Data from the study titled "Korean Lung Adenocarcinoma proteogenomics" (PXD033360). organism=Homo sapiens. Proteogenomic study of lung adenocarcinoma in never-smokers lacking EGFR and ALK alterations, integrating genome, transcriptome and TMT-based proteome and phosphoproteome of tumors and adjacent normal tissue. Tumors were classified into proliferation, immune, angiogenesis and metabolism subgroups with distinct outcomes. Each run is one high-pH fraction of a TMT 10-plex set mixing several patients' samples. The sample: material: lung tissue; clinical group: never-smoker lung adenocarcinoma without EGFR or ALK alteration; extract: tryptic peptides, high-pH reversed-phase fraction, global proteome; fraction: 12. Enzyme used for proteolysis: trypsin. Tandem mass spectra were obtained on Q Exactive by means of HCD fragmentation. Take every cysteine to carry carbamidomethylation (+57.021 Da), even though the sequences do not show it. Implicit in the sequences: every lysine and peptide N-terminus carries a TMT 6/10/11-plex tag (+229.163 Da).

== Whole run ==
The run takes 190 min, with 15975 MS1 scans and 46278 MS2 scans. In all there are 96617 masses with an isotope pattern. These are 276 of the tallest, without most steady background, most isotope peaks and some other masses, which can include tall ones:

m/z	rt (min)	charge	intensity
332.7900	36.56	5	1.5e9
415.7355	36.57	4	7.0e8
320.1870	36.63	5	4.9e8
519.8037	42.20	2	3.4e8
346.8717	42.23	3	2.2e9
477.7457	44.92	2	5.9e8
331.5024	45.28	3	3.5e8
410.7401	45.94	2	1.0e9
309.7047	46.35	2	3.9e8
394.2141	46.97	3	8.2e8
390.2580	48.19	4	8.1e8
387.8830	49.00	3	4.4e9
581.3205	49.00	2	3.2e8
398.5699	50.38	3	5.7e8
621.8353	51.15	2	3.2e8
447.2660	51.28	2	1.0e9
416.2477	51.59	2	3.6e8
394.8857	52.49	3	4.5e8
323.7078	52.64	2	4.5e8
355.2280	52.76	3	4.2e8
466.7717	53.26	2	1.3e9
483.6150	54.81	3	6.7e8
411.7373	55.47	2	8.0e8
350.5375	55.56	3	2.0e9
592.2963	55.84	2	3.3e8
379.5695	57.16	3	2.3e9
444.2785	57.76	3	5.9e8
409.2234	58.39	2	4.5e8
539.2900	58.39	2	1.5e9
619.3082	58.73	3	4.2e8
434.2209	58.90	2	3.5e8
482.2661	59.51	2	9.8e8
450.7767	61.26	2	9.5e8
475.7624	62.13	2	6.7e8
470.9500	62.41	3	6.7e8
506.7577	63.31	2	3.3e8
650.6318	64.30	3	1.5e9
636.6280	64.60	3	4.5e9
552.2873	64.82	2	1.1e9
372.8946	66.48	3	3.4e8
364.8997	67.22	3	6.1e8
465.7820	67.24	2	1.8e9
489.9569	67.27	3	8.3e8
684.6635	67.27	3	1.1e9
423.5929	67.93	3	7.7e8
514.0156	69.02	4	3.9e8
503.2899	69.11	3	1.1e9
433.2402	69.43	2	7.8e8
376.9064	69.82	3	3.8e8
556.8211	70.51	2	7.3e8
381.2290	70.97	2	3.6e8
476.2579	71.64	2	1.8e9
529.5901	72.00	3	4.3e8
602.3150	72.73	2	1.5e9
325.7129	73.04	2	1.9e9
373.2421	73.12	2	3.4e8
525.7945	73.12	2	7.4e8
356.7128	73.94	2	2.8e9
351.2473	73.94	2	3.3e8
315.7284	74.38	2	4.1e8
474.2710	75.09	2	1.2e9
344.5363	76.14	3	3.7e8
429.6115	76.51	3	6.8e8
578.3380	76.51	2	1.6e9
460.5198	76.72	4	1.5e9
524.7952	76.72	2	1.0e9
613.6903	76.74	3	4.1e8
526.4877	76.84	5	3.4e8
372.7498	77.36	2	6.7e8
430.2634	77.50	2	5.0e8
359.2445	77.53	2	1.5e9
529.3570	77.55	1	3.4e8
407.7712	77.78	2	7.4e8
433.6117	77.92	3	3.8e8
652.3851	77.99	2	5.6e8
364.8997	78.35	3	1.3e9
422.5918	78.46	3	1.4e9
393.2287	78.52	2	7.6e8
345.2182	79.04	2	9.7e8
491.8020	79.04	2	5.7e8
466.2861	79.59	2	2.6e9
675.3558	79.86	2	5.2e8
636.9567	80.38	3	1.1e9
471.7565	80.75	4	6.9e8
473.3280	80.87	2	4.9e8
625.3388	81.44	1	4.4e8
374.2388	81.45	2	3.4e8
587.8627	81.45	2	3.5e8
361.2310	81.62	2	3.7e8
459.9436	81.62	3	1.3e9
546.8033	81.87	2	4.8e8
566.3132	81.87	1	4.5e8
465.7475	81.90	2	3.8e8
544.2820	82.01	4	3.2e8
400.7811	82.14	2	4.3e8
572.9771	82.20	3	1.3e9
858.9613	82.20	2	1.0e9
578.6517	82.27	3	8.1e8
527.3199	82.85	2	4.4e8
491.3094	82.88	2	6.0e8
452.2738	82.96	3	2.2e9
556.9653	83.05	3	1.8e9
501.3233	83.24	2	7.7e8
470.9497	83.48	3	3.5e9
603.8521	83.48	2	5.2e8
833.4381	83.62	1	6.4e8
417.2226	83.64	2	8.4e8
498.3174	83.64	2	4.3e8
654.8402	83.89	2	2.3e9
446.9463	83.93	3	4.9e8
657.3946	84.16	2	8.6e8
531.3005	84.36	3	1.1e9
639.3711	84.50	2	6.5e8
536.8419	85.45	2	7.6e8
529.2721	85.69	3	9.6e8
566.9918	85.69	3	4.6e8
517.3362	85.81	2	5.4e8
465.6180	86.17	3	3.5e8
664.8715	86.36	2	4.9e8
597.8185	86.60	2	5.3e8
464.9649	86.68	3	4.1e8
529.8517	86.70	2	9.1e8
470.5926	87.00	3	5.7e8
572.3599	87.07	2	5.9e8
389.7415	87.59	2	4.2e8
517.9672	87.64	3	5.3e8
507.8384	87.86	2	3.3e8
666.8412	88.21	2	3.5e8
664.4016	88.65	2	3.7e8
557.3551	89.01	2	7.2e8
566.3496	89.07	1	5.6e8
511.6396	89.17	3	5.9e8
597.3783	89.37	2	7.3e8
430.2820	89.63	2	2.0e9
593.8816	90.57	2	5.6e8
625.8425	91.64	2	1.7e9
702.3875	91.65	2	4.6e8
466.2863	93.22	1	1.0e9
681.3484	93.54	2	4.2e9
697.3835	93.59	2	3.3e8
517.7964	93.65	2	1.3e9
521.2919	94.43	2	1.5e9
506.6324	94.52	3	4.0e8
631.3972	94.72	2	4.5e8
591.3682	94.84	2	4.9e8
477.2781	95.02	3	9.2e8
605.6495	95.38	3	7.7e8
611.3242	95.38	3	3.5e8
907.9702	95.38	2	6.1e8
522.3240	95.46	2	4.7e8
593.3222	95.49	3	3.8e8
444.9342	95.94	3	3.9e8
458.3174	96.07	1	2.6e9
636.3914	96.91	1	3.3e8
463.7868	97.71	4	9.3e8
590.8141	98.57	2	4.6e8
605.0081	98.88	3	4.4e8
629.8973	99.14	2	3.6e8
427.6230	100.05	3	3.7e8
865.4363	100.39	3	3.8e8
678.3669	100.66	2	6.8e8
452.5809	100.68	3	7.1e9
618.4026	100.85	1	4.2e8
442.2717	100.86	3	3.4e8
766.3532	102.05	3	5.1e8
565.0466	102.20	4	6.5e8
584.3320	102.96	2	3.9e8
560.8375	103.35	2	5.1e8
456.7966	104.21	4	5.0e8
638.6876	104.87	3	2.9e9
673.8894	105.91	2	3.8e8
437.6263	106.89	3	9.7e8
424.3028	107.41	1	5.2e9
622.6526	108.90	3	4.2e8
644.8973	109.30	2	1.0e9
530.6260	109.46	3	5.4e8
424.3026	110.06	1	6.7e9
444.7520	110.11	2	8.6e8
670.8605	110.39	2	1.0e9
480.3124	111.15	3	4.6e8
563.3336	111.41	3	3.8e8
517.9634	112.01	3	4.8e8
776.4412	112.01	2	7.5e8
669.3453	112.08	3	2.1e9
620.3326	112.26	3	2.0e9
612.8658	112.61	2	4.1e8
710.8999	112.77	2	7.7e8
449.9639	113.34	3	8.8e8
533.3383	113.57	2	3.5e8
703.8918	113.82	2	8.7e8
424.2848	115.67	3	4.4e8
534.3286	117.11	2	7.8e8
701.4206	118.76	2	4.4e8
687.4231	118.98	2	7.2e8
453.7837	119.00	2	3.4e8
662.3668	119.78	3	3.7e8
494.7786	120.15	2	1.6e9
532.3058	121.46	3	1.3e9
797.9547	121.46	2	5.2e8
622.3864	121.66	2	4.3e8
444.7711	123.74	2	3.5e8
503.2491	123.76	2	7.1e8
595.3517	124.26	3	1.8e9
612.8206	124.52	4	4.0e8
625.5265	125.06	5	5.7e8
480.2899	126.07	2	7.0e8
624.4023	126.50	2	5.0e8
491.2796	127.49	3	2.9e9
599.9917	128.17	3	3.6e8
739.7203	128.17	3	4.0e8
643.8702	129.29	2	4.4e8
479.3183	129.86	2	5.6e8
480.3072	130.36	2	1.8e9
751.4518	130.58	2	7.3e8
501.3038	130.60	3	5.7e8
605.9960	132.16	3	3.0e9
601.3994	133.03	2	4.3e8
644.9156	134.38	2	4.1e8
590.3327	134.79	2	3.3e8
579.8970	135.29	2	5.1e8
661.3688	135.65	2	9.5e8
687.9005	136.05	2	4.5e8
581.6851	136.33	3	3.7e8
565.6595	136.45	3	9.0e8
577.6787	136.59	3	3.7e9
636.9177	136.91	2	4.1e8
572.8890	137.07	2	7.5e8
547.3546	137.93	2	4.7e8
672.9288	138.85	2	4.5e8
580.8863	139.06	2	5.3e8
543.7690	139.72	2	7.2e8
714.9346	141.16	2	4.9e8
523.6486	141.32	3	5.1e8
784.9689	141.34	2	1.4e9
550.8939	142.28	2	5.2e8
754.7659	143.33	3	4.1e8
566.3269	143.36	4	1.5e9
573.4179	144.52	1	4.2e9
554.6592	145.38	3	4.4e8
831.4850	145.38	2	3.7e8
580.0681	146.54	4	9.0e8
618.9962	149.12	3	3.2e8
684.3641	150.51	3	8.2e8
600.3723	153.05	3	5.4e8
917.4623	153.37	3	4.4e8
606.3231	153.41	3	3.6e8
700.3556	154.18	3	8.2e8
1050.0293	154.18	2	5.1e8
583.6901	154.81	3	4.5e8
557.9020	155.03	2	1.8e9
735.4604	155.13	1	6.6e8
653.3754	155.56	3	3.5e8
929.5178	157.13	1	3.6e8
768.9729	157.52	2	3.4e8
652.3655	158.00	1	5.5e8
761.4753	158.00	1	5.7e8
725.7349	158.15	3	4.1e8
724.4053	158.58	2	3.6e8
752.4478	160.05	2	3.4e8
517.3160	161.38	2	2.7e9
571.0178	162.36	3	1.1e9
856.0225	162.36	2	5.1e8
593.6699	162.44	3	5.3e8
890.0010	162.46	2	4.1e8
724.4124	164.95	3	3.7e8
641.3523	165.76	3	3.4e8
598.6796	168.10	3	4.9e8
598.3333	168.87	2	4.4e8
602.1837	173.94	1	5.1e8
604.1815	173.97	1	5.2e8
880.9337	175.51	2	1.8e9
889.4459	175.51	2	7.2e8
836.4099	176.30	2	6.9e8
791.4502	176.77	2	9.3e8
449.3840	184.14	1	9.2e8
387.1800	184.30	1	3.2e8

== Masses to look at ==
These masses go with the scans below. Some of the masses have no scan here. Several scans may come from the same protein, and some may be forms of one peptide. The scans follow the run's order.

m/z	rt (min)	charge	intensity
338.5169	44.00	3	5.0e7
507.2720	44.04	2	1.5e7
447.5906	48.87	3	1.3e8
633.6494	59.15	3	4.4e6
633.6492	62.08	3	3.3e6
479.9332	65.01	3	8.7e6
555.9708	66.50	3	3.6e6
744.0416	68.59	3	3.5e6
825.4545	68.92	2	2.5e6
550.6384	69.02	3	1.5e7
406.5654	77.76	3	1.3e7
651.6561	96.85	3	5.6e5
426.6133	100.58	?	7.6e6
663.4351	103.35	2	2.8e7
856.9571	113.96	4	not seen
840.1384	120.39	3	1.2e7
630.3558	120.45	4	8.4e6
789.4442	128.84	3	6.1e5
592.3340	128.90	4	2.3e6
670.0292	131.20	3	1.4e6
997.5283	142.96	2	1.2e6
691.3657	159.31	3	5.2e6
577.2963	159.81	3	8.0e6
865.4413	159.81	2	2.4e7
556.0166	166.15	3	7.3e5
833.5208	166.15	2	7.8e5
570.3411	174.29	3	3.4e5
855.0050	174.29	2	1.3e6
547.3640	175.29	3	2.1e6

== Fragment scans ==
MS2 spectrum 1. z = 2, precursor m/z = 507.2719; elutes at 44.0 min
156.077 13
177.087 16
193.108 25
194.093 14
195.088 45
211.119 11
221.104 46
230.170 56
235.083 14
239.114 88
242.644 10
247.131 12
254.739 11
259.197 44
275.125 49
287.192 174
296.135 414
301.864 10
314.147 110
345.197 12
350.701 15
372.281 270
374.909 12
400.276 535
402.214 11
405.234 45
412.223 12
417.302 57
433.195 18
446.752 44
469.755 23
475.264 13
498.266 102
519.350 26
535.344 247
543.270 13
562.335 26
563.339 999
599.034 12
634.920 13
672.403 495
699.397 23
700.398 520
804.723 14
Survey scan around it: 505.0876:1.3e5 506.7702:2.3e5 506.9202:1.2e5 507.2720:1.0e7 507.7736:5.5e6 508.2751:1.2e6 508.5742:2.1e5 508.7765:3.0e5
Peak assignments:
177.087,y2
314.147,y3
287.192,b1
400.276,b2
563.339,b3
700.398,b4
350.701,b4²⁺
469.755,b6²⁺
296.135,y3-H2O
433.195,y4-H2O
259.197,a1
372.281,a2
535.344,a3
672.403,a4
498.266,precursor-H2O²⁺
211.119,HT-CO internal
221.104,HT-H2O internal
239.114,HT internal
247.131,HH-CO internal
275.125,HH internal
230.170,intact tag
Peptide matches:
#1 GIYHHTG [0.98]

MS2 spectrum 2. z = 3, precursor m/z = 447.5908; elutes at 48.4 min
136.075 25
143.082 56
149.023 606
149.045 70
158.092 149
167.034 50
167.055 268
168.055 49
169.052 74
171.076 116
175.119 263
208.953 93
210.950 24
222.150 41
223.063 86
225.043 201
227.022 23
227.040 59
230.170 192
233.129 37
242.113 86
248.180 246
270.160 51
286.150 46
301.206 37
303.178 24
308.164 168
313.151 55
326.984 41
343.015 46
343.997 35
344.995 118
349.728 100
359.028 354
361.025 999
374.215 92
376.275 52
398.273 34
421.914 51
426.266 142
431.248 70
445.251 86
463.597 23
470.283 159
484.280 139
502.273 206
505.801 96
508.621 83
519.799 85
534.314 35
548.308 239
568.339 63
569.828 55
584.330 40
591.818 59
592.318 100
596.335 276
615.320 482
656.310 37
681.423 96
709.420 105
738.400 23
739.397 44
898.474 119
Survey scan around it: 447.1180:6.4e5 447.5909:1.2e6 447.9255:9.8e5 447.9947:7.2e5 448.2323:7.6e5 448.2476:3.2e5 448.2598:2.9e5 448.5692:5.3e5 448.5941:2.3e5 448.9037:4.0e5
Peak assignments:
175.119,y1
303.178,y3
374.215,y4
445.251,y5
502.273,y6
615.320,y7
308.164,y7²⁺
898.474,y10
222.150,b2²⁺
484.280,b8²⁺
519.799,b9²⁺
548.308,b10²⁺
158.092,y1-NH3
286.150,y3-NH3
426.266,b2-NH3
270.160,b3-NH3²⁺
596.335,b4-NH3
709.420,b5-NH3
242.113,P[+15.9949]GA internal
313.151,P[+15.9949]GAA internal
230.170,intact tag
Peptide matches:
#1 GRP[+15.9949]GLP[+15.9949]GAAGAR [0.75]
#2 another sequence or form [0.25]

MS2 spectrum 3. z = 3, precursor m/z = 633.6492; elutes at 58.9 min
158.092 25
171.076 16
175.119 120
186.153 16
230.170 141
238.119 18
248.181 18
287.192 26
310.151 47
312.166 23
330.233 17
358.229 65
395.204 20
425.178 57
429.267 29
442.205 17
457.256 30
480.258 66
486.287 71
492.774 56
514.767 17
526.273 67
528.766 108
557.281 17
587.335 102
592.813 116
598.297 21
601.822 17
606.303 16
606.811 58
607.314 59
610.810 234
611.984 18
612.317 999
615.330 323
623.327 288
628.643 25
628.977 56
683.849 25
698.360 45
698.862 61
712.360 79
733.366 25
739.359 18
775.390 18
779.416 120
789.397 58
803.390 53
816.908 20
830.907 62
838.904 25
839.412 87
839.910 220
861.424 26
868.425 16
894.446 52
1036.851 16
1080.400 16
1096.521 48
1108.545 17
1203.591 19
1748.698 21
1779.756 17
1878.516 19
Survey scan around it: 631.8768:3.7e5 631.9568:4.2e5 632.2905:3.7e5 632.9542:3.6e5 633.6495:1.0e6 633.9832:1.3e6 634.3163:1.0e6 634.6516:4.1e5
Peak assignments:
175.119,y1
287.192,b1
358.229,b2
429.267,b3
486.287,b4
615.330,b5
528.766,b9²⁺
557.281,b10²⁺
606.811,b11²⁺
683.849,b13²⁺
712.360,b14²⁺
789.397,b16²⁺
158.092,y1-NH3
526.273,y6-CH4SO
623.327,y7-CH4SO
779.416,y9-CH4SO
894.446,y10-CH4SO
1096.521,b10-NH3
598.297,b11-NH3²⁺
330.233,a2
587.335,a5
612.317,precursor-CH4SO³⁺
442.205,P[+15.9949]GRD internal
230.170,intact tag
607.314,b11²⁺ iso1
Peptide matches:
#1 GAAGEP[+15.9949]GRDGVPGGPGM[+15.9949]R [0.40]
#2 GAAGEP[+15.9949]GRDGVPGGP[+15.9949]GMR [0.25]
#3 another sequence or form [0.35]

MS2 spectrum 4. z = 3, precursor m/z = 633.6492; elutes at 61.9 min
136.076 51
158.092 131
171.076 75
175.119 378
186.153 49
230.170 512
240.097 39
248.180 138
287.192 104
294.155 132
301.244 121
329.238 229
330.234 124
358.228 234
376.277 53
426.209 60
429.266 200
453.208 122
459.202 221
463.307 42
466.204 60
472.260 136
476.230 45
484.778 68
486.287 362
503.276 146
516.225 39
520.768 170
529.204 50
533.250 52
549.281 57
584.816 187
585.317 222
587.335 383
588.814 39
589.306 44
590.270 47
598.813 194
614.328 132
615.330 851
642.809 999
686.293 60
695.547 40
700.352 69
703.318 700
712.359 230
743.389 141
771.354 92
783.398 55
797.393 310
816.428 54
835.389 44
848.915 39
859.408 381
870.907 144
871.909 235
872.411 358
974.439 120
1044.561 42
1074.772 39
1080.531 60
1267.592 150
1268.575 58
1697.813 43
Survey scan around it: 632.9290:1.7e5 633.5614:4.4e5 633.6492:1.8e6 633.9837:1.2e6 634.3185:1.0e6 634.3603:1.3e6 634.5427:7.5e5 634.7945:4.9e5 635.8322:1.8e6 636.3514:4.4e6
Peak assignments:
175.119,y1
476.230,y4
533.250,y5
590.270,y6
703.318,y7
859.408,y9
974.439,y10
642.809,y13²⁺
771.354,y16²⁺
287.192,b1
358.228,b2
429.266,b3
486.287,b4
615.330,b5
520.768,b9²⁺
549.281,b10²⁺
598.813,b11²⁺
712.359,b14²⁺
797.393,b16²⁺
158.092,y1-NH3
459.202,y4-NH3
516.225,y5-NH3
686.293,y7-NH3
1267.592,y13-NH3
1080.531,b10-NH3
330.234,a2
587.335,a5
171.076,P[+15.9949]G internal
426.209,PGRD internal
529.204,P[+15.9949]GGP[+15.9949]GM internal
230.170,intact tag
Peptide matches:
#1 GAAGEPGRDGVP[+15.9949]GGP[+15.9949]GMR [0.70]
#2 another sequence or form [0.30]

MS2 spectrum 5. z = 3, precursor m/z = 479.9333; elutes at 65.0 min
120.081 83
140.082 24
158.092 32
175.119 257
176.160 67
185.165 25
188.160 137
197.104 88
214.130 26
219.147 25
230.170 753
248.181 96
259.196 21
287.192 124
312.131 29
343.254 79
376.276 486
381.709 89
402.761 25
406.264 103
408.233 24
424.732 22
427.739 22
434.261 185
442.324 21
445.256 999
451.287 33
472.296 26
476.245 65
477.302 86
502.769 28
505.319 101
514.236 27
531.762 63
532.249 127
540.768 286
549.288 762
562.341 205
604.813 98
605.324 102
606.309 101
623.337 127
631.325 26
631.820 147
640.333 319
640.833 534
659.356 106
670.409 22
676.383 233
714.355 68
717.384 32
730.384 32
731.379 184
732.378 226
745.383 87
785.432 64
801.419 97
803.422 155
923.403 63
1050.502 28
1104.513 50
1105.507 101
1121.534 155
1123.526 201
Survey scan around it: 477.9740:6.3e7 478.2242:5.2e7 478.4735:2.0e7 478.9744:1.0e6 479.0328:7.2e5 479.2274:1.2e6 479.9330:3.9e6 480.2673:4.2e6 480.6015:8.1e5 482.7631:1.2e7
Peak assignments:
376.276,y1
505.319,y2
562.341,y3
676.383,y4
445.256,y6²⁺
502.769,y7²⁺
287.192,b1
434.261,b2
549.288,b3
606.309,b4
381.709,b5²⁺
531.762,b8²⁺
659.356,y4-NH3
408.233,y5-NH3²⁺
745.383,b5-NH3
259.196,a1
406.264,a2
214.130,GR internal
120.081,imm. F
230.170,intact tag
Peptide matches:
#1 GFDGRNGEK [0.99]

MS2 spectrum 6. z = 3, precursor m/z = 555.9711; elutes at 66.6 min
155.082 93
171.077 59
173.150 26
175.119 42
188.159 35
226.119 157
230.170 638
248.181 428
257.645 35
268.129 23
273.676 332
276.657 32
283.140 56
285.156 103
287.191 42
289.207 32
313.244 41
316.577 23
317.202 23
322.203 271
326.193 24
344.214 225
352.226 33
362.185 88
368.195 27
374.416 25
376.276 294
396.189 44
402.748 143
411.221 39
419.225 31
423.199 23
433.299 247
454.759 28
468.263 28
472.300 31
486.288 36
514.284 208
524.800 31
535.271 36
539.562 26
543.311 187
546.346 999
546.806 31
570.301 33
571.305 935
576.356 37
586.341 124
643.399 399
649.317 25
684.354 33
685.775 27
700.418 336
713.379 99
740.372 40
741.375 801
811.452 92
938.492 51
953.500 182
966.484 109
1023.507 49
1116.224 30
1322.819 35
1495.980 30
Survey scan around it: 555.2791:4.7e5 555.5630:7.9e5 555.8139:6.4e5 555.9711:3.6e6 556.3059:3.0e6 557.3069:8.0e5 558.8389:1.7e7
Peak assignments:
376.276,y1
433.299,y2
546.346,y3
273.676,y3²⁺
643.399,y4
322.203,y4²⁺
700.418,y5
287.191,b1
344.214,b2
514.284,b4
571.305,b5
684.354,b6
741.375,b7
966.484,b9
1023.507,b10
811.452,y6-NH3
454.759,y7-NH3²⁺
486.288,a4
543.311,a5
713.379,a7
938.492,a9
155.082,GP internal
171.077,GP[+15.9949] internal
226.119,PQ internal
268.129,P[+15.9949]GP internal
283.140,GPQ internal
396.189,P[+15.9949]GPQ internal
230.170,intact tag
Peptide matches:
#1 GGP[+15.9949]GGP[+15.9949]GPQGPP[+15.9949]GK [0.75]
#2 another sequence or form [0.25]

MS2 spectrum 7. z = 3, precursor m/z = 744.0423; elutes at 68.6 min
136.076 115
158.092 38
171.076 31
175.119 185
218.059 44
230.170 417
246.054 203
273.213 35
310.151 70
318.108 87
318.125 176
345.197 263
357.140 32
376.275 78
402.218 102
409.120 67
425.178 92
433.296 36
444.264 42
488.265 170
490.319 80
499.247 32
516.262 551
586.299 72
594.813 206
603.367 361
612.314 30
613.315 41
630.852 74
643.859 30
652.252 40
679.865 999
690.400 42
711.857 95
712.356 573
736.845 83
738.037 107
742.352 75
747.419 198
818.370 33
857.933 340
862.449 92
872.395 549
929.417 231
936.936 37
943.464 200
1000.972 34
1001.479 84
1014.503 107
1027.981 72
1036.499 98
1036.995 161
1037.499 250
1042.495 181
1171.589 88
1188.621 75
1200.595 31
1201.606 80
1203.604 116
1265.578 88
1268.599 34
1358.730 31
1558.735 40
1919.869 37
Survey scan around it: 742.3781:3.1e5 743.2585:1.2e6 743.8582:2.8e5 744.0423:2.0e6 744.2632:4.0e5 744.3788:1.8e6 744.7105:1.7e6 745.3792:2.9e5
Peak assignments:
376.275,y1
433.296,y2
490.319,y3
603.367,y4
690.400,y5
747.419,y6
862.449,y7
1188.621,y10
594.813,y10²⁺
1358.730,y12
679.865,y12²⁺
857.933,y16²⁺
943.464,y18²⁺
345.197,b1
402.218,b2
516.262,b3
613.315,b4
872.395,b7
929.417,b8
1042.495,b9
742.352,b13²⁺
1171.589,y10-NH3
586.299,y10-NH3²⁺
488.265,a3
1014.503,a9
738.037,precursor-H2O³⁺
171.076,P[+15.9949]G internal
357.140,PGSD internal
230.170,intact tag
Peptide matches:
#1 DGNPGSDGLP[+15.9949]GRDGSP[+15.9949]GGK [0.70]
#2 another sequence or form [0.30]

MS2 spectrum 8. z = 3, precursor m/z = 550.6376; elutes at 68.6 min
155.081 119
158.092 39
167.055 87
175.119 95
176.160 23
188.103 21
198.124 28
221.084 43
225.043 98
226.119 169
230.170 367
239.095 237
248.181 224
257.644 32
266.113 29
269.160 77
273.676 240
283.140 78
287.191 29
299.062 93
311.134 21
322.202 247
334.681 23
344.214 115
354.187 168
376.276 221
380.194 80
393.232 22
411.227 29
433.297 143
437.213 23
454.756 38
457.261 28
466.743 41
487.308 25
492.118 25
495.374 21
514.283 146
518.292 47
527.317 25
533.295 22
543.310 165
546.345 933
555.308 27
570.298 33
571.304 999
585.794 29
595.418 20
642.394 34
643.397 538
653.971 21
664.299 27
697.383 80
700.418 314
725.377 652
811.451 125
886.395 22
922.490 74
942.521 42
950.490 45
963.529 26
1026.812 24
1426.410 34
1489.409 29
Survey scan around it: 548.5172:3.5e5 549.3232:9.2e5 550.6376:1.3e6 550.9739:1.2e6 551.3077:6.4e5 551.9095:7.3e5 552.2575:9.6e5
Peak assignments:
376.276,y1
433.297,y2
546.345,y3
273.676,y3²⁺
643.397,y4
322.202,y4²⁺
700.418,y5
287.191,b1
344.214,b2
457.261,b3
514.283,b4
571.304,b5
725.377,b7
950.490,b9
811.451,y6-NH3
454.756,y7-NH3²⁺
543.310,a5
697.383,a7
922.490,a9
155.081,GP internal
198.124,PQ-CO internal
226.119,PQ internal
283.140,GPQ internal
380.194,PGPQ internal
437.213,PGPQG internal
230.170,intact tag
Peptide matches:
#1 GGP[+15.9949]GGPGPQGPP[+15.9949]GK [0.90]

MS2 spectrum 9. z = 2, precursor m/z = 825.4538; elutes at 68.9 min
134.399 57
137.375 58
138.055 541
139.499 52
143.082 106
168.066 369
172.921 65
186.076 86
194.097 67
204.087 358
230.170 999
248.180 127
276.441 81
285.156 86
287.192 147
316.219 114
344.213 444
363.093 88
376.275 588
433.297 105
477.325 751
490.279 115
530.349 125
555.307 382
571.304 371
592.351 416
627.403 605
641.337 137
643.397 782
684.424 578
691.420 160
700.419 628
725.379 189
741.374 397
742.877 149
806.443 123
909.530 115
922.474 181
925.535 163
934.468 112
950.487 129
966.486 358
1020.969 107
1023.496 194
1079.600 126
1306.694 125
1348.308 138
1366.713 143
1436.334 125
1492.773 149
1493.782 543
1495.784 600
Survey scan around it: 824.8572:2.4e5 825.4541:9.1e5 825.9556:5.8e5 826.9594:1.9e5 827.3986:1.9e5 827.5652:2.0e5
The same neutral mass as scan 8, in a different charge state and at about the same time. A modification may sit on another residue here, which would move the fragments between the two sites. The peaks in common include that scan's b1, b2, b5, y1 and y2.
Peak assignments:
376.275,y1
433.297,y2
530.349,y3
627.403,y4
684.424,y5
909.530,y7
1079.600,y9
1306.694,y12
287.192,b1
344.213,b2
571.304,b5
741.374,b7
966.486,b9
1023.496,b10
316.219,a2
230.170,intact tag
Peptide matches:
#1 GGP[+15.9949]GGP[+15.9949]GPQGPPGK [0.65]
#2 another sequence or form [0.35]

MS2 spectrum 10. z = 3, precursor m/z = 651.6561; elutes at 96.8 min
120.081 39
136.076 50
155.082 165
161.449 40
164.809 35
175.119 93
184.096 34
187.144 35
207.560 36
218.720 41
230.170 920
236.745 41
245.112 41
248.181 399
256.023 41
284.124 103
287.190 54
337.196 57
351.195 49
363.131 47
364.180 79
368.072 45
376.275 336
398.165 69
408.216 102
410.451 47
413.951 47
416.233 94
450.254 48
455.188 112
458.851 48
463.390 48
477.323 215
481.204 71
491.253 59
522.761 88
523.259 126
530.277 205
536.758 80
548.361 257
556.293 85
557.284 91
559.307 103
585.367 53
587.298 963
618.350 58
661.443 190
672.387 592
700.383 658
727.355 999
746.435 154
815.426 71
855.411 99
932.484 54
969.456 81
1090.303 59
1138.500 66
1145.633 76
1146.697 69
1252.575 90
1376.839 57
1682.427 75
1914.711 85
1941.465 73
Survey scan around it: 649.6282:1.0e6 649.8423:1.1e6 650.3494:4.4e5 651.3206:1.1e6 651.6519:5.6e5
Peak assignments:
175.119,y1
557.284,y5
727.355,y7
364.180,y7²⁺
855.411,y9
969.456,y10
1252.575,y13
287.190,b1
416.233,b2
530.277,b3
587.298,b4
700.383,b5
1138.500,y12-NH3
559.307,a4
672.387,a5
284.124,PGE internal
398.165,PGEN internal
455.188,PGENG internal
230.170,intact tag
Peptide matches:
#1 GENGLPGENGAP[+15.9949]GPMGPR via the M+1 peak [0.95]

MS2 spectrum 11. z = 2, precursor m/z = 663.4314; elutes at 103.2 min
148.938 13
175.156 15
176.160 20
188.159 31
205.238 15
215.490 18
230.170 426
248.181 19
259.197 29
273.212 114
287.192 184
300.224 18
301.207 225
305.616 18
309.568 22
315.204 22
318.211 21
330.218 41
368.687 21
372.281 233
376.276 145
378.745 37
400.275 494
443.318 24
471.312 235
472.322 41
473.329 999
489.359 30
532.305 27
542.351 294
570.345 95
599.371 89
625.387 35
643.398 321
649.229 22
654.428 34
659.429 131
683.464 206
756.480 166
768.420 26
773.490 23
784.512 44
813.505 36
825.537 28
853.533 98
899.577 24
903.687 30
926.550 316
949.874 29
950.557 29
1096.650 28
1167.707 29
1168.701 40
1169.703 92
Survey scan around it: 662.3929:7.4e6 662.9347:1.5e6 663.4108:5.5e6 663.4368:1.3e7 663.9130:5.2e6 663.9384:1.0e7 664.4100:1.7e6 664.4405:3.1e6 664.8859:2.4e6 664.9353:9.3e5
Peak assignments:
376.276,y1
473.329,y2
683.464,y4
784.512,y5
301.207,b1
400.275,b2
471.312,b3
542.351,b4
643.398,b5
853.533,b7
625.387,b5-H2O
273.212,a1
372.281,a2
443.318,a3
825.537,a7
654.428,precursor-H2O²⁺
230.170,intact tag
Peptide matches:
#1 AVAATPIPK [0.99]

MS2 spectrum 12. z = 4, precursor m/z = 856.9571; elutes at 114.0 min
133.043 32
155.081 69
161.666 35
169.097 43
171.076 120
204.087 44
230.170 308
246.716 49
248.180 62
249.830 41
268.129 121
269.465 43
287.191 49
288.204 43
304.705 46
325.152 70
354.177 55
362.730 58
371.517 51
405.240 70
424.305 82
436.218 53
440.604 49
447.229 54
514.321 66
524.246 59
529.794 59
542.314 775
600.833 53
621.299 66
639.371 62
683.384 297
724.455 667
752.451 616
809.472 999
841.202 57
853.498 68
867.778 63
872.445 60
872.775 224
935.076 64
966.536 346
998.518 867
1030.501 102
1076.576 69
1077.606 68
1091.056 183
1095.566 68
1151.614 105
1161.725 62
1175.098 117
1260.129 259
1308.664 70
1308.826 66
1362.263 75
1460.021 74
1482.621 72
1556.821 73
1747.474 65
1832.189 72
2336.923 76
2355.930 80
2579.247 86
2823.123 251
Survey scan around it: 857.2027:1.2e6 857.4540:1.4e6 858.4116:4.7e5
Peak assignments: nothing assigned
Peptide matches: no peptide assigned

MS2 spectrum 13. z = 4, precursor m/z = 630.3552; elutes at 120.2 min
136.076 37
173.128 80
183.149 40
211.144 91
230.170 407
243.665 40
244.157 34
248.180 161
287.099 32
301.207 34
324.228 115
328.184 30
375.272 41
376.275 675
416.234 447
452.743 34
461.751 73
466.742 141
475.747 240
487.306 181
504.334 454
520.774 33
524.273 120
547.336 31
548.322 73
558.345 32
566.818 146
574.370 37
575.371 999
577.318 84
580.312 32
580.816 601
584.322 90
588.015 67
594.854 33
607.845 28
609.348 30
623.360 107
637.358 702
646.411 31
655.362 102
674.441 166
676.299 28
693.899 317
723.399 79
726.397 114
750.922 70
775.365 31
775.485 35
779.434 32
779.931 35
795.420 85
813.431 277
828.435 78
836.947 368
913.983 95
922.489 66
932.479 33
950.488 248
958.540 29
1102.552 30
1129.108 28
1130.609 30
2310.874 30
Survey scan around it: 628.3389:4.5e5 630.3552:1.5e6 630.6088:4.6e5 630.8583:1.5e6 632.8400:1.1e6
Peak assignments:
376.275,y1
504.334,y2
575.371,y3
674.441,y4
775.485,y5
301.207,b1
416.234,b2
584.322,b4
655.362,b5
726.397,b6
813.431,b7
950.488,b8
475.747,b8²⁺
524.273,b9²⁺
580.816,b10²⁺
637.358,b11²⁺
693.899,b12²⁺
750.922,b13²⁺
779.434,b14²⁺
836.947,b15²⁺
487.306,y2-NH3
244.157,y2-NH3²⁺
558.345,y3-NH3
795.420,b7-H2O
932.479,b8-H2O
466.742,b8-H2O²⁺
828.435,b15-NH3²⁺
913.983,b17-H2O²⁺
922.489,a8
183.149,PL-CO internal
211.144,PL internal
287.099,NGD internal
324.228,PLL internal
230.170,intact tag
779.931,b14²⁺ iso1
Peptide matches:
#1 ADPAAASHPLLLNGDATVAQK [0.99]

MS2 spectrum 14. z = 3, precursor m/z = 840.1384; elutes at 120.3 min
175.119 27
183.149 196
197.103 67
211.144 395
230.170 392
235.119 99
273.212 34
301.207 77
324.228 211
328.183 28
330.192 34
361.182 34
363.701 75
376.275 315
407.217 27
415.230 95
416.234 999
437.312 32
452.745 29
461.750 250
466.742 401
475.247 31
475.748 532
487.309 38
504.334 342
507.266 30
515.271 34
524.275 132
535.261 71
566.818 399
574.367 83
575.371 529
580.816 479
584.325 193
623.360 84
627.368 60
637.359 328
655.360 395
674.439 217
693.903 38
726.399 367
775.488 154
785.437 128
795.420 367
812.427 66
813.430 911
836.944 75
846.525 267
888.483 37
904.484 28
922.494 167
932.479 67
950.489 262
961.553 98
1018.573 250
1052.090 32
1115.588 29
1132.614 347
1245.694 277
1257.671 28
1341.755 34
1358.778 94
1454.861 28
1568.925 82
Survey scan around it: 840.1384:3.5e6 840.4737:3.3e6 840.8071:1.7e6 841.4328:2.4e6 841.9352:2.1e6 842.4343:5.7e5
The same neutral mass as scan 13, in a different charge state and at about the same time. Recurring here: scan 13's b11²⁺, b12²⁺, b15²⁺, y1, y2, y3, y4 and y5.
Peak assignments:
376.275,y1
504.334,y2
575.371,y3
674.439,y4
775.488,y5
846.525,y6
961.553,y7
1018.573,y8
1132.614,y9
1245.694,y10
1358.778,y11
1568.925,y13
1052.090,y19²⁺
301.207,b1
416.234,b2
584.325,b4
655.360,b5
726.399,b6
813.430,b7
950.489,b8
475.748,b8²⁺
524.275,b9²⁺
580.816,b10²⁺
637.359,b11²⁺
693.903,b12²⁺
836.944,b15²⁺
487.309,y2-NH3
1115.588,y9-NH3
1341.755,y11-NH3
795.420,b7-H2O
932.479,b8-H2O
466.742,b8-H2O²⁺
515.271,b9-H2O²⁺
273.212,a1
627.368,a5
785.437,a7
922.494,a8
183.149,PL-CO internal
211.144,PL internal
235.119,HP internal
324.228,PLL internal
437.312,PLLL internal
535.261,PAAASH internal
230.170,intact tag
Peptide matches:
#1 ADPAAASHPLLLNGDATVAQK [0.99]

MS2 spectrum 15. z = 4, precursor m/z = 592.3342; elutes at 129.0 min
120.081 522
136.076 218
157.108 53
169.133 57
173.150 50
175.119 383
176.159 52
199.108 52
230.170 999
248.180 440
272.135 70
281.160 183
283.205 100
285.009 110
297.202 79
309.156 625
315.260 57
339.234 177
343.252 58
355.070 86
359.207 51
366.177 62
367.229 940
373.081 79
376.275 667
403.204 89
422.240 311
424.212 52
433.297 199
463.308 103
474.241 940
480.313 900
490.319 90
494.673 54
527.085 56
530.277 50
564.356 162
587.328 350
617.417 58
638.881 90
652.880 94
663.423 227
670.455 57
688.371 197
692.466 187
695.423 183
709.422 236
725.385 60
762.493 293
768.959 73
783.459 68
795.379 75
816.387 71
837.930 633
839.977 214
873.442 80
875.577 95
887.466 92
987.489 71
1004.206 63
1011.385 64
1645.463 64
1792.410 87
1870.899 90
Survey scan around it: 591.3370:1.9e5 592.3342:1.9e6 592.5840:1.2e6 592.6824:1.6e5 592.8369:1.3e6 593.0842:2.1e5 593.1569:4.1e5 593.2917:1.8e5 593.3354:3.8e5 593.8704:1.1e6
Peak assignments:
175.119,y1
403.204,y3
474.241,y4
587.328,y5
688.371,y6
837.930,y14²⁺
887.466,y15²⁺
367.229,b1
480.313,b2
297.202,b3²⁺
692.466,b4
652.880,b9²⁺
709.422,b10²⁺
839.977,b12²⁺
157.108,y1-H2O
272.135,y2-NH3
339.234,a1
120.081,imm. F
230.170,intact tag
Peptide matches:
#1 HLLVPERETLFNTLANNR [0.99]

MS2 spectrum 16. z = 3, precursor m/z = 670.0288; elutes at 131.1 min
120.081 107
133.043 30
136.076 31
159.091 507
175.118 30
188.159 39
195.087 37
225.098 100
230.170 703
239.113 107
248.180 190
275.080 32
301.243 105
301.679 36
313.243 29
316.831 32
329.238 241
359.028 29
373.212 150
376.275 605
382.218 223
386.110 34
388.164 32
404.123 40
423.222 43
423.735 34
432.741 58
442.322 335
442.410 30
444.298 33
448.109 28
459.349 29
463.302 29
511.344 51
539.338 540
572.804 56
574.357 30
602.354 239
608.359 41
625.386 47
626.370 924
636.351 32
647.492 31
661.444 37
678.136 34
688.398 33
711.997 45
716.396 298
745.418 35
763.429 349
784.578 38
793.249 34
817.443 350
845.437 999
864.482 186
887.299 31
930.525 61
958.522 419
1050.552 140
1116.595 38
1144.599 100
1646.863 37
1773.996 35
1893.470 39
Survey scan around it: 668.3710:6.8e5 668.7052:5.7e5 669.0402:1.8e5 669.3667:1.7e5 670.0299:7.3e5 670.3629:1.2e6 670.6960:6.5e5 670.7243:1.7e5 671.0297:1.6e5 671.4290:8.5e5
Peak assignments:
376.275,y1
539.338,y2
626.370,y3
763.429,y4
382.218,y4²⁺
864.482,y5
432.741,y5²⁺
1050.552,y6
329.238,b1
442.322,b2
602.354,b3
716.396,b4
845.437,b5
958.522,b6
1144.599,b7
608.359,y3-H2O
745.418,y4-H2O
373.212,y4-H2O²⁺
423.735,y5-H2O²⁺
301.243,a1
574.357,a3
688.398,a4
817.443,a5
930.525,a6
225.098,HS internal
239.113,TH internal
275.080,CN internal
386.110,CNE-H2O internal
388.164,LCN internal
404.123,CNE internal
133.043,imm. C(cam)
136.076,imm. Y
159.091,imm. W
230.170,intact tag
Peptide matches:
#1 VLCNEIWTHSYK [0.99]

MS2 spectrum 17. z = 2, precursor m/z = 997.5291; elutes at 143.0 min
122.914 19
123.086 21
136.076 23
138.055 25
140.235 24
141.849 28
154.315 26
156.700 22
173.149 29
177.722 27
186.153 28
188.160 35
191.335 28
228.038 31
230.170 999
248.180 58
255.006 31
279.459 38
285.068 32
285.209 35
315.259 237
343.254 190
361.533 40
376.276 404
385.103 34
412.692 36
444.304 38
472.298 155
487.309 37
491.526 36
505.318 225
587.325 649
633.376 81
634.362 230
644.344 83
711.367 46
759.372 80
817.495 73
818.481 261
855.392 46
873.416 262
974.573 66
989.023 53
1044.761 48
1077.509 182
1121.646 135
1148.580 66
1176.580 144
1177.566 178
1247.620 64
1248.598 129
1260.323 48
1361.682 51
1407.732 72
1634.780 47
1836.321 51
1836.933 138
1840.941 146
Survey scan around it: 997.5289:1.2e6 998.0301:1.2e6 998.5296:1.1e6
Peak assignments:
376.276,y1
505.318,y2
634.362,y3
818.481,y5
974.573,y7
1121.646,y8
1407.732,y11
343.254,b1
472.298,b2
587.325,b3
644.344,b4
873.416,b6
1077.509,b8
1176.580,b9
1247.620,b10
487.309,y2-H2O
1634.780,y13-NH3
315.259,a1
444.304,a2
1148.580,a9
989.023,precursor-NH3²⁺
230.170,intact tag
Peptide matches:
#1 IEDGNDFGVAIQ[+0.9840]EK [0.55]
#2 another sequence or form [0.45]

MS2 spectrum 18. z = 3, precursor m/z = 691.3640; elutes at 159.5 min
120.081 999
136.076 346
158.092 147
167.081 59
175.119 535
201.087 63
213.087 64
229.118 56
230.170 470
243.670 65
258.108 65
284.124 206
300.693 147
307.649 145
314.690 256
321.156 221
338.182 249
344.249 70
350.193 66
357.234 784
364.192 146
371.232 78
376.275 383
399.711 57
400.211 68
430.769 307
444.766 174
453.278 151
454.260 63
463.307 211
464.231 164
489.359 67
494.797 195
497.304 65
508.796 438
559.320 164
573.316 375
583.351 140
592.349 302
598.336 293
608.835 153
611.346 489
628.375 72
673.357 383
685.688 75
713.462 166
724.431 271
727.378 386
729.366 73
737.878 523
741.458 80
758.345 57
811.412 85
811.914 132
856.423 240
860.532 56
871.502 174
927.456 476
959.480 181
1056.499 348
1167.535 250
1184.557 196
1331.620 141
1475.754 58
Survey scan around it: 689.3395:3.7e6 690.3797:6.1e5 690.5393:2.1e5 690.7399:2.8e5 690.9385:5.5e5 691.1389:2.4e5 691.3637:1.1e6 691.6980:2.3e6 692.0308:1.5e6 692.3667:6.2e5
Peak assignments:
175.119,y1
338.182,y2
598.336,y4
727.378,y5
364.192,y5²⁺
856.423,y6
927.456,y7
464.231,y7²⁺
1056.499,y8
1184.557,y9
1331.620,y10
628.375,b3
314.690,b3²⁺
741.458,b4
371.232,b4²⁺
444.766,b5²⁺
508.796,b6²⁺
573.316,b7²⁺
608.835,b8²⁺
673.357,b9²⁺
737.878,b10²⁺
811.412,b11²⁺
158.092,y1-NH3
321.156,y2-NH3
1167.535,y9-NH3
497.304,b2-NH3
611.346,b3-NH3
724.431,b4-NH3
871.502,b5-NH3
729.366,b10-NH3²⁺
713.462,a4
685.688,precursor-NH3³⁺
201.087,EA internal
258.108,QE internal
120.081,imm. F
136.076,imm. Y
230.170,intact tag
811.914,b11²⁺ iso1
Peptide matches:
#1 RQNLFQEAEEFLYR [0.99]

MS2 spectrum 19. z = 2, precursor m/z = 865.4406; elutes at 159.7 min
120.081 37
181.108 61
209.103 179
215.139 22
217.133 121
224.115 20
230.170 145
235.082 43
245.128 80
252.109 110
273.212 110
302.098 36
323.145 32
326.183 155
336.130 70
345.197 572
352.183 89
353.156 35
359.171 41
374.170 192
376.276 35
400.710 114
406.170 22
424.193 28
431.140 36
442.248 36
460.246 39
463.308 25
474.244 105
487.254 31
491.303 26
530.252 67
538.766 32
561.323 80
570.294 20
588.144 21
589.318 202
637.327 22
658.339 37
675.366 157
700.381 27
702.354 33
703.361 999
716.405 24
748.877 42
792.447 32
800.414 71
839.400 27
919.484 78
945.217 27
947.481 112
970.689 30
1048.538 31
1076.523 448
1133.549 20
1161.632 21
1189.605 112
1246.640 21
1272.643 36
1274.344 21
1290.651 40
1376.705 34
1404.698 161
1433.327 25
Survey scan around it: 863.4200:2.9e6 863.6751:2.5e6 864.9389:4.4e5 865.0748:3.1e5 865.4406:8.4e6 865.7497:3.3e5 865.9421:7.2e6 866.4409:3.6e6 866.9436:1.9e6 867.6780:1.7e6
Peak assignments:
326.183,y3
345.197,b1
442.248,b2
589.318,b3
703.361,b4
800.414,b5
947.481,b6
1076.523,b7
1189.605,b8
1290.651,b9
1404.698,b10
637.327,y6-NH3
1272.643,b9-H2O
561.323,a3
675.366,a4
919.484,a6
1376.705,a10
181.108,HA-CO internal
209.103,HA internal
215.139,LT internal
217.133,PF-CO internal
224.115,NH-CO internal
245.128,PF internal
252.109,NH internal
323.145,NHA internal
353.156,TNH internal
359.171,PFN internal
374.170,PFE internal
424.193,TNHA internal
487.254,PFEL internal
120.081,imm. F
230.170,intact tag
Peptide matches:
#1 DPFNPFELTNHAV [0.99]

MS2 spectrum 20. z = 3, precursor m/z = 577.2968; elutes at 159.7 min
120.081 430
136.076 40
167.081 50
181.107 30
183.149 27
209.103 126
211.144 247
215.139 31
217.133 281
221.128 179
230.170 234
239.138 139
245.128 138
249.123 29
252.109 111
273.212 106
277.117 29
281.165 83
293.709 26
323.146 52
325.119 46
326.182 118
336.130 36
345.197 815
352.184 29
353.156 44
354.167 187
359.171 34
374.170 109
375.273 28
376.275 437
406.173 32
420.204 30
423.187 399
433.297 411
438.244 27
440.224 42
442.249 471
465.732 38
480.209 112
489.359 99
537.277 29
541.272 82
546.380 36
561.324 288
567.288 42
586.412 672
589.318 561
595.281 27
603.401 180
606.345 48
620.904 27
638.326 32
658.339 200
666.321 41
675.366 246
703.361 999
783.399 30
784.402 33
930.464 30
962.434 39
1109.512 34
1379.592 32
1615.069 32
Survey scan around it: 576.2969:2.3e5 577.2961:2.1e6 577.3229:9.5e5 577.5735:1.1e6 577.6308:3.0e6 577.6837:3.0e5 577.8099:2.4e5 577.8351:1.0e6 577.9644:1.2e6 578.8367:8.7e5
Same neutral mass as scan 19, at another charge and at about the same time. Shared peaks include that scan's b1, b2, b3, b4 and y3.
Peak assignments:
326.182,y3
440.224,y4
541.272,y5
783.399,y7
930.464,y8
465.732,y8²⁺
345.197,b1
442.249,b2
589.318,b3
703.361,b4
561.324,a3
675.366,a4
181.107,HA-CO internal
209.103,HA internal
215.139,LT internal
217.133,PF-CO internal
245.128,PF internal
249.123,FE-CO internal
252.109,NH internal
277.117,FE internal
323.146,NHA internal
353.156,TNH internal
359.171,PFN internal
374.170,PFE internal
120.081,imm. F
230.170,intact tag
Peptide matches:
#1 DPFNPFELTNHAV [0.99]

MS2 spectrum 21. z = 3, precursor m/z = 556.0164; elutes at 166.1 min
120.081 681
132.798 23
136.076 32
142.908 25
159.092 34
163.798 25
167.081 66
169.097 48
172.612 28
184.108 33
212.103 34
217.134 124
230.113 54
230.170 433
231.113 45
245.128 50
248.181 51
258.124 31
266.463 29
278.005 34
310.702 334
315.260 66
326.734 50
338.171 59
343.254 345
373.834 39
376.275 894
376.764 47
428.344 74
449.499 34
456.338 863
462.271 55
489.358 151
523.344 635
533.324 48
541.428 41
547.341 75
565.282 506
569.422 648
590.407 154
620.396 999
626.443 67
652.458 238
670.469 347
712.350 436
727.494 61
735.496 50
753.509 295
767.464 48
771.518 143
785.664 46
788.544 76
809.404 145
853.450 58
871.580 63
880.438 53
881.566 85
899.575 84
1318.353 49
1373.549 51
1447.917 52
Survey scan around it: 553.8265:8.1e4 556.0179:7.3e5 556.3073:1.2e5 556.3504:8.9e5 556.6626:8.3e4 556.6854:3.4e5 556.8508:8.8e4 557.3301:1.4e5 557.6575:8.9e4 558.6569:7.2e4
Peak assignments:
376.275,y1
523.344,y2
620.396,y3
310.702,y3²⁺
767.464,y4
343.254,b1
456.338,b2
569.422,b3
670.469,b4
771.518,b5
899.575,b6
652.458,b4-H2O
753.509,b5-H2O
881.566,b6-H2O
315.260,a1
428.344,a2
541.428,a3
871.580,a6
212.103,TQ-H2O internal
217.134,FP-CO internal
230.113,TQ internal
245.128,FP internal
120.081,imm. F
230.170,intact tag
Peptide matches:
#1 LLLTTQFPFK [0.99]

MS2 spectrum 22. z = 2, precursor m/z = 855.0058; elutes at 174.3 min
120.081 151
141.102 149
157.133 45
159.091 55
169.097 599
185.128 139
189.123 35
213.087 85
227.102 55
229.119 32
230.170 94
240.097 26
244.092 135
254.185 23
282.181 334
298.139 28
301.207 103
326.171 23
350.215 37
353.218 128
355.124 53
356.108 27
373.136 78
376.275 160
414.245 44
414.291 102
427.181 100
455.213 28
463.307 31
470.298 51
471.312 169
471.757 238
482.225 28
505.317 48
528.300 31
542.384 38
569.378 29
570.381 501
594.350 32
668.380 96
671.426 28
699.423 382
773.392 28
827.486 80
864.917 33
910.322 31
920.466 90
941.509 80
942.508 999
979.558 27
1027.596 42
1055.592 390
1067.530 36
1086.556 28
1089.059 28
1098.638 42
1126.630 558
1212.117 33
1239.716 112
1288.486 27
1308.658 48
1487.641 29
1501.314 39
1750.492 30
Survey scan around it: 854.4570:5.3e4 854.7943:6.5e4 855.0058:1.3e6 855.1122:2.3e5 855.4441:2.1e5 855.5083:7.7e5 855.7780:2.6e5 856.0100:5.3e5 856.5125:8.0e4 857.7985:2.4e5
Peak assignments:
189.123,y2
470.298,y5
301.207,b1
414.291,b2
471.312,b3
570.381,b4
699.423,b5
827.486,b6
942.508,b7
1055.592,b8
1126.630,b9
1239.716,b10
542.384,a4
671.426,a5
1027.596,a8
1098.638,a9
141.102,PA-CO internal
157.133,LA-CO internal
169.097,PA internal
185.128,LA internal
229.119,VE internal
244.092,QD internal
282.181,ALP internal
353.218,ALPA internal
355.124,EQD-H2O internal
373.136,EQD internal
230.170,intact tag
Peptide matches:
#1 ALGVEQDLALPAIAV [0.99]

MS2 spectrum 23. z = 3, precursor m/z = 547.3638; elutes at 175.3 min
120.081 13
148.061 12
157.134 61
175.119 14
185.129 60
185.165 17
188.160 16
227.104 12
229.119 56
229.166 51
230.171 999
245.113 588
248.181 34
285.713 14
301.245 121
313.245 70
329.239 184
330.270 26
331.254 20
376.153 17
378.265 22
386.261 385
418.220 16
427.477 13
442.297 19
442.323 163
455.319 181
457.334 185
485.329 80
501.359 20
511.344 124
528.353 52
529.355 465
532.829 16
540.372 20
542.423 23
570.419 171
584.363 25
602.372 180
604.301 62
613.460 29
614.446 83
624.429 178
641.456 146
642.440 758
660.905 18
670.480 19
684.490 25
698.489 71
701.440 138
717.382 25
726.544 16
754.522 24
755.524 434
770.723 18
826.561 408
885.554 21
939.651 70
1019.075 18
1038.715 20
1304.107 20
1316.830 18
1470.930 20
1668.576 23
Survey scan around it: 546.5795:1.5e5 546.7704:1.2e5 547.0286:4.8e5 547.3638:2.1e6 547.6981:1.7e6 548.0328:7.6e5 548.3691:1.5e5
Peak assignments:
148.061,y1
245.113,y2
602.372,y3
701.440,y4
885.554,y6
329.239,b1
442.323,b2
529.355,b3
642.440,b4
755.524,b5
826.561,b6
939.651,b7
1038.715,b8
698.489,b9²⁺
227.104,y2-H2O
584.363,y3-H2O
511.344,b3-H2O
624.429,b4-H2O
301.245,a1
501.359,a3
614.446,a4
157.134,LA-CO internal
185.129,LA internal
455.319,KP internal
457.334,VK internal
570.419,LVK internal
641.456,ALVK internal
230.171,intact tag
Peptide matches:
#1 VLSLLALVKPE [0.99]

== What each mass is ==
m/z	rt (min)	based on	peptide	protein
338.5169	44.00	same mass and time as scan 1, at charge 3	GIYHHTG	CTSC
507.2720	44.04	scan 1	GIYHHTG	CTSC
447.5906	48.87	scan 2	GRP[+15.9949]GLP[+15.9949]GAAGAR (uncertain)	COL3A1, if the peptide is right
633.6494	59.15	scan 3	GAAGEP[+15.9949]GRDGVPGGPGM[+15.9949]R (only a guess)	COL3A1, if the peptide is right
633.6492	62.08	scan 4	GAAGEPGRDGVP[+15.9949]GGP[+15.9949]GMR (uncertain)	COL3A1, if the peptide is right
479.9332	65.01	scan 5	GFDGRNGEK	COL3A1
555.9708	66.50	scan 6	GGP[+15.9949]GGP[+15.9949]GPQGPP[+15.9949]GK (uncertain)	COL3A1, if the peptide is right
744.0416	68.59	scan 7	DGNPGSDGLP[+15.9949]GRDGSP[+15.9949]GGK (uncertain)	COL3A1, if the peptide is right
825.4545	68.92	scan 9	GGP[+15.9949]GGP[+15.9949]GPQGPPGK (uncertain)	COL3A1, if the peptide is right
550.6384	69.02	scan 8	GGP[+15.9949]GGPGPQGPP[+15.9949]GK	COL3A1
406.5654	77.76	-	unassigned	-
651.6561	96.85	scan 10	GENGLPGENGAP[+15.9949]GPMGPR via the M+1 peak	COL3A1
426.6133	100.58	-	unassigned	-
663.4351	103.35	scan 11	AVAATPIPK	CTSC
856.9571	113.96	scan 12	unassigned	-
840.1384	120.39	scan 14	ADPAAASHPLLLNGDATVAQK	MX1
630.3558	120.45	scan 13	ADPAAASHPLLLNGDATVAQK	MX1
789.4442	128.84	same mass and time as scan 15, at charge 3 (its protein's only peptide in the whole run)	HLLVPERETLFNTLANNR	NUP214 (rests on one peptide)
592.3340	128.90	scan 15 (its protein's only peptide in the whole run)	HLLVPERETLFNTLANNR	NUP214 (rests on one peptide)
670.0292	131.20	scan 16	VLCNEIWTHSYK	FOLR1
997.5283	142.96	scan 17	IEDGNDFGVAIQ[+0.9840]EK (uncertain)	PSME2, if the peptide is right
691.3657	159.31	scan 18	RQNLFQEAEEFLYR	PSME2
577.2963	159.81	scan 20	DPFNPFELTNHAV	CTSC
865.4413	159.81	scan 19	DPFNPFELTNHAV	CTSC
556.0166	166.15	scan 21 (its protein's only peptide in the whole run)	LLLTTQFPFK	ORC3 (rests on one peptide)
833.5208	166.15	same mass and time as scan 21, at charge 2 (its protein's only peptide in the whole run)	LLLTTQFPFK	ORC3 (rests on one peptide)
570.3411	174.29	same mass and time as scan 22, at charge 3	ALGVEQDLALPAIAV	MX1 (or a close relative)
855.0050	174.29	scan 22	ALGVEQDLALPAIAV	MX1 (or a close relative)
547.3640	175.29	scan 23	VLSLLALVKPE	PSME2

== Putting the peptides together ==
- Scans 1, 11, 19 and 20: 3 peptides of Dipeptidyl peptidase 1 (CTSC, P53634). These scans cover residues 386-392, 395-407 and 454-462 of its 463 residues.
- Scans 5, 8 and 10: 3 peptides of Collagen alpha-1(III) chain (COL3A1, P02461). These scans cover residues 267-275, 285-302 and 597-610 of its 1466 residues. Scans 2, 3, 4, 6, 7 and 9 may belong here too.
- Scans 13, 14 and 22: 2 peptides of Interferon-induced GTP-binding protein Mx1 (MX1, P20591). These scans cover residues 11-31 and 61-75 of its 662 residues. 1 of the peptides could also come from a close relative.
- Scans 18 and 23: 2 peptides of Proteasome activator complex subunit 2 (PSME2, Q9UL46). These scans cover residues 21-34 and 100-110 of its 239 residues. Scan 17 may belong here too.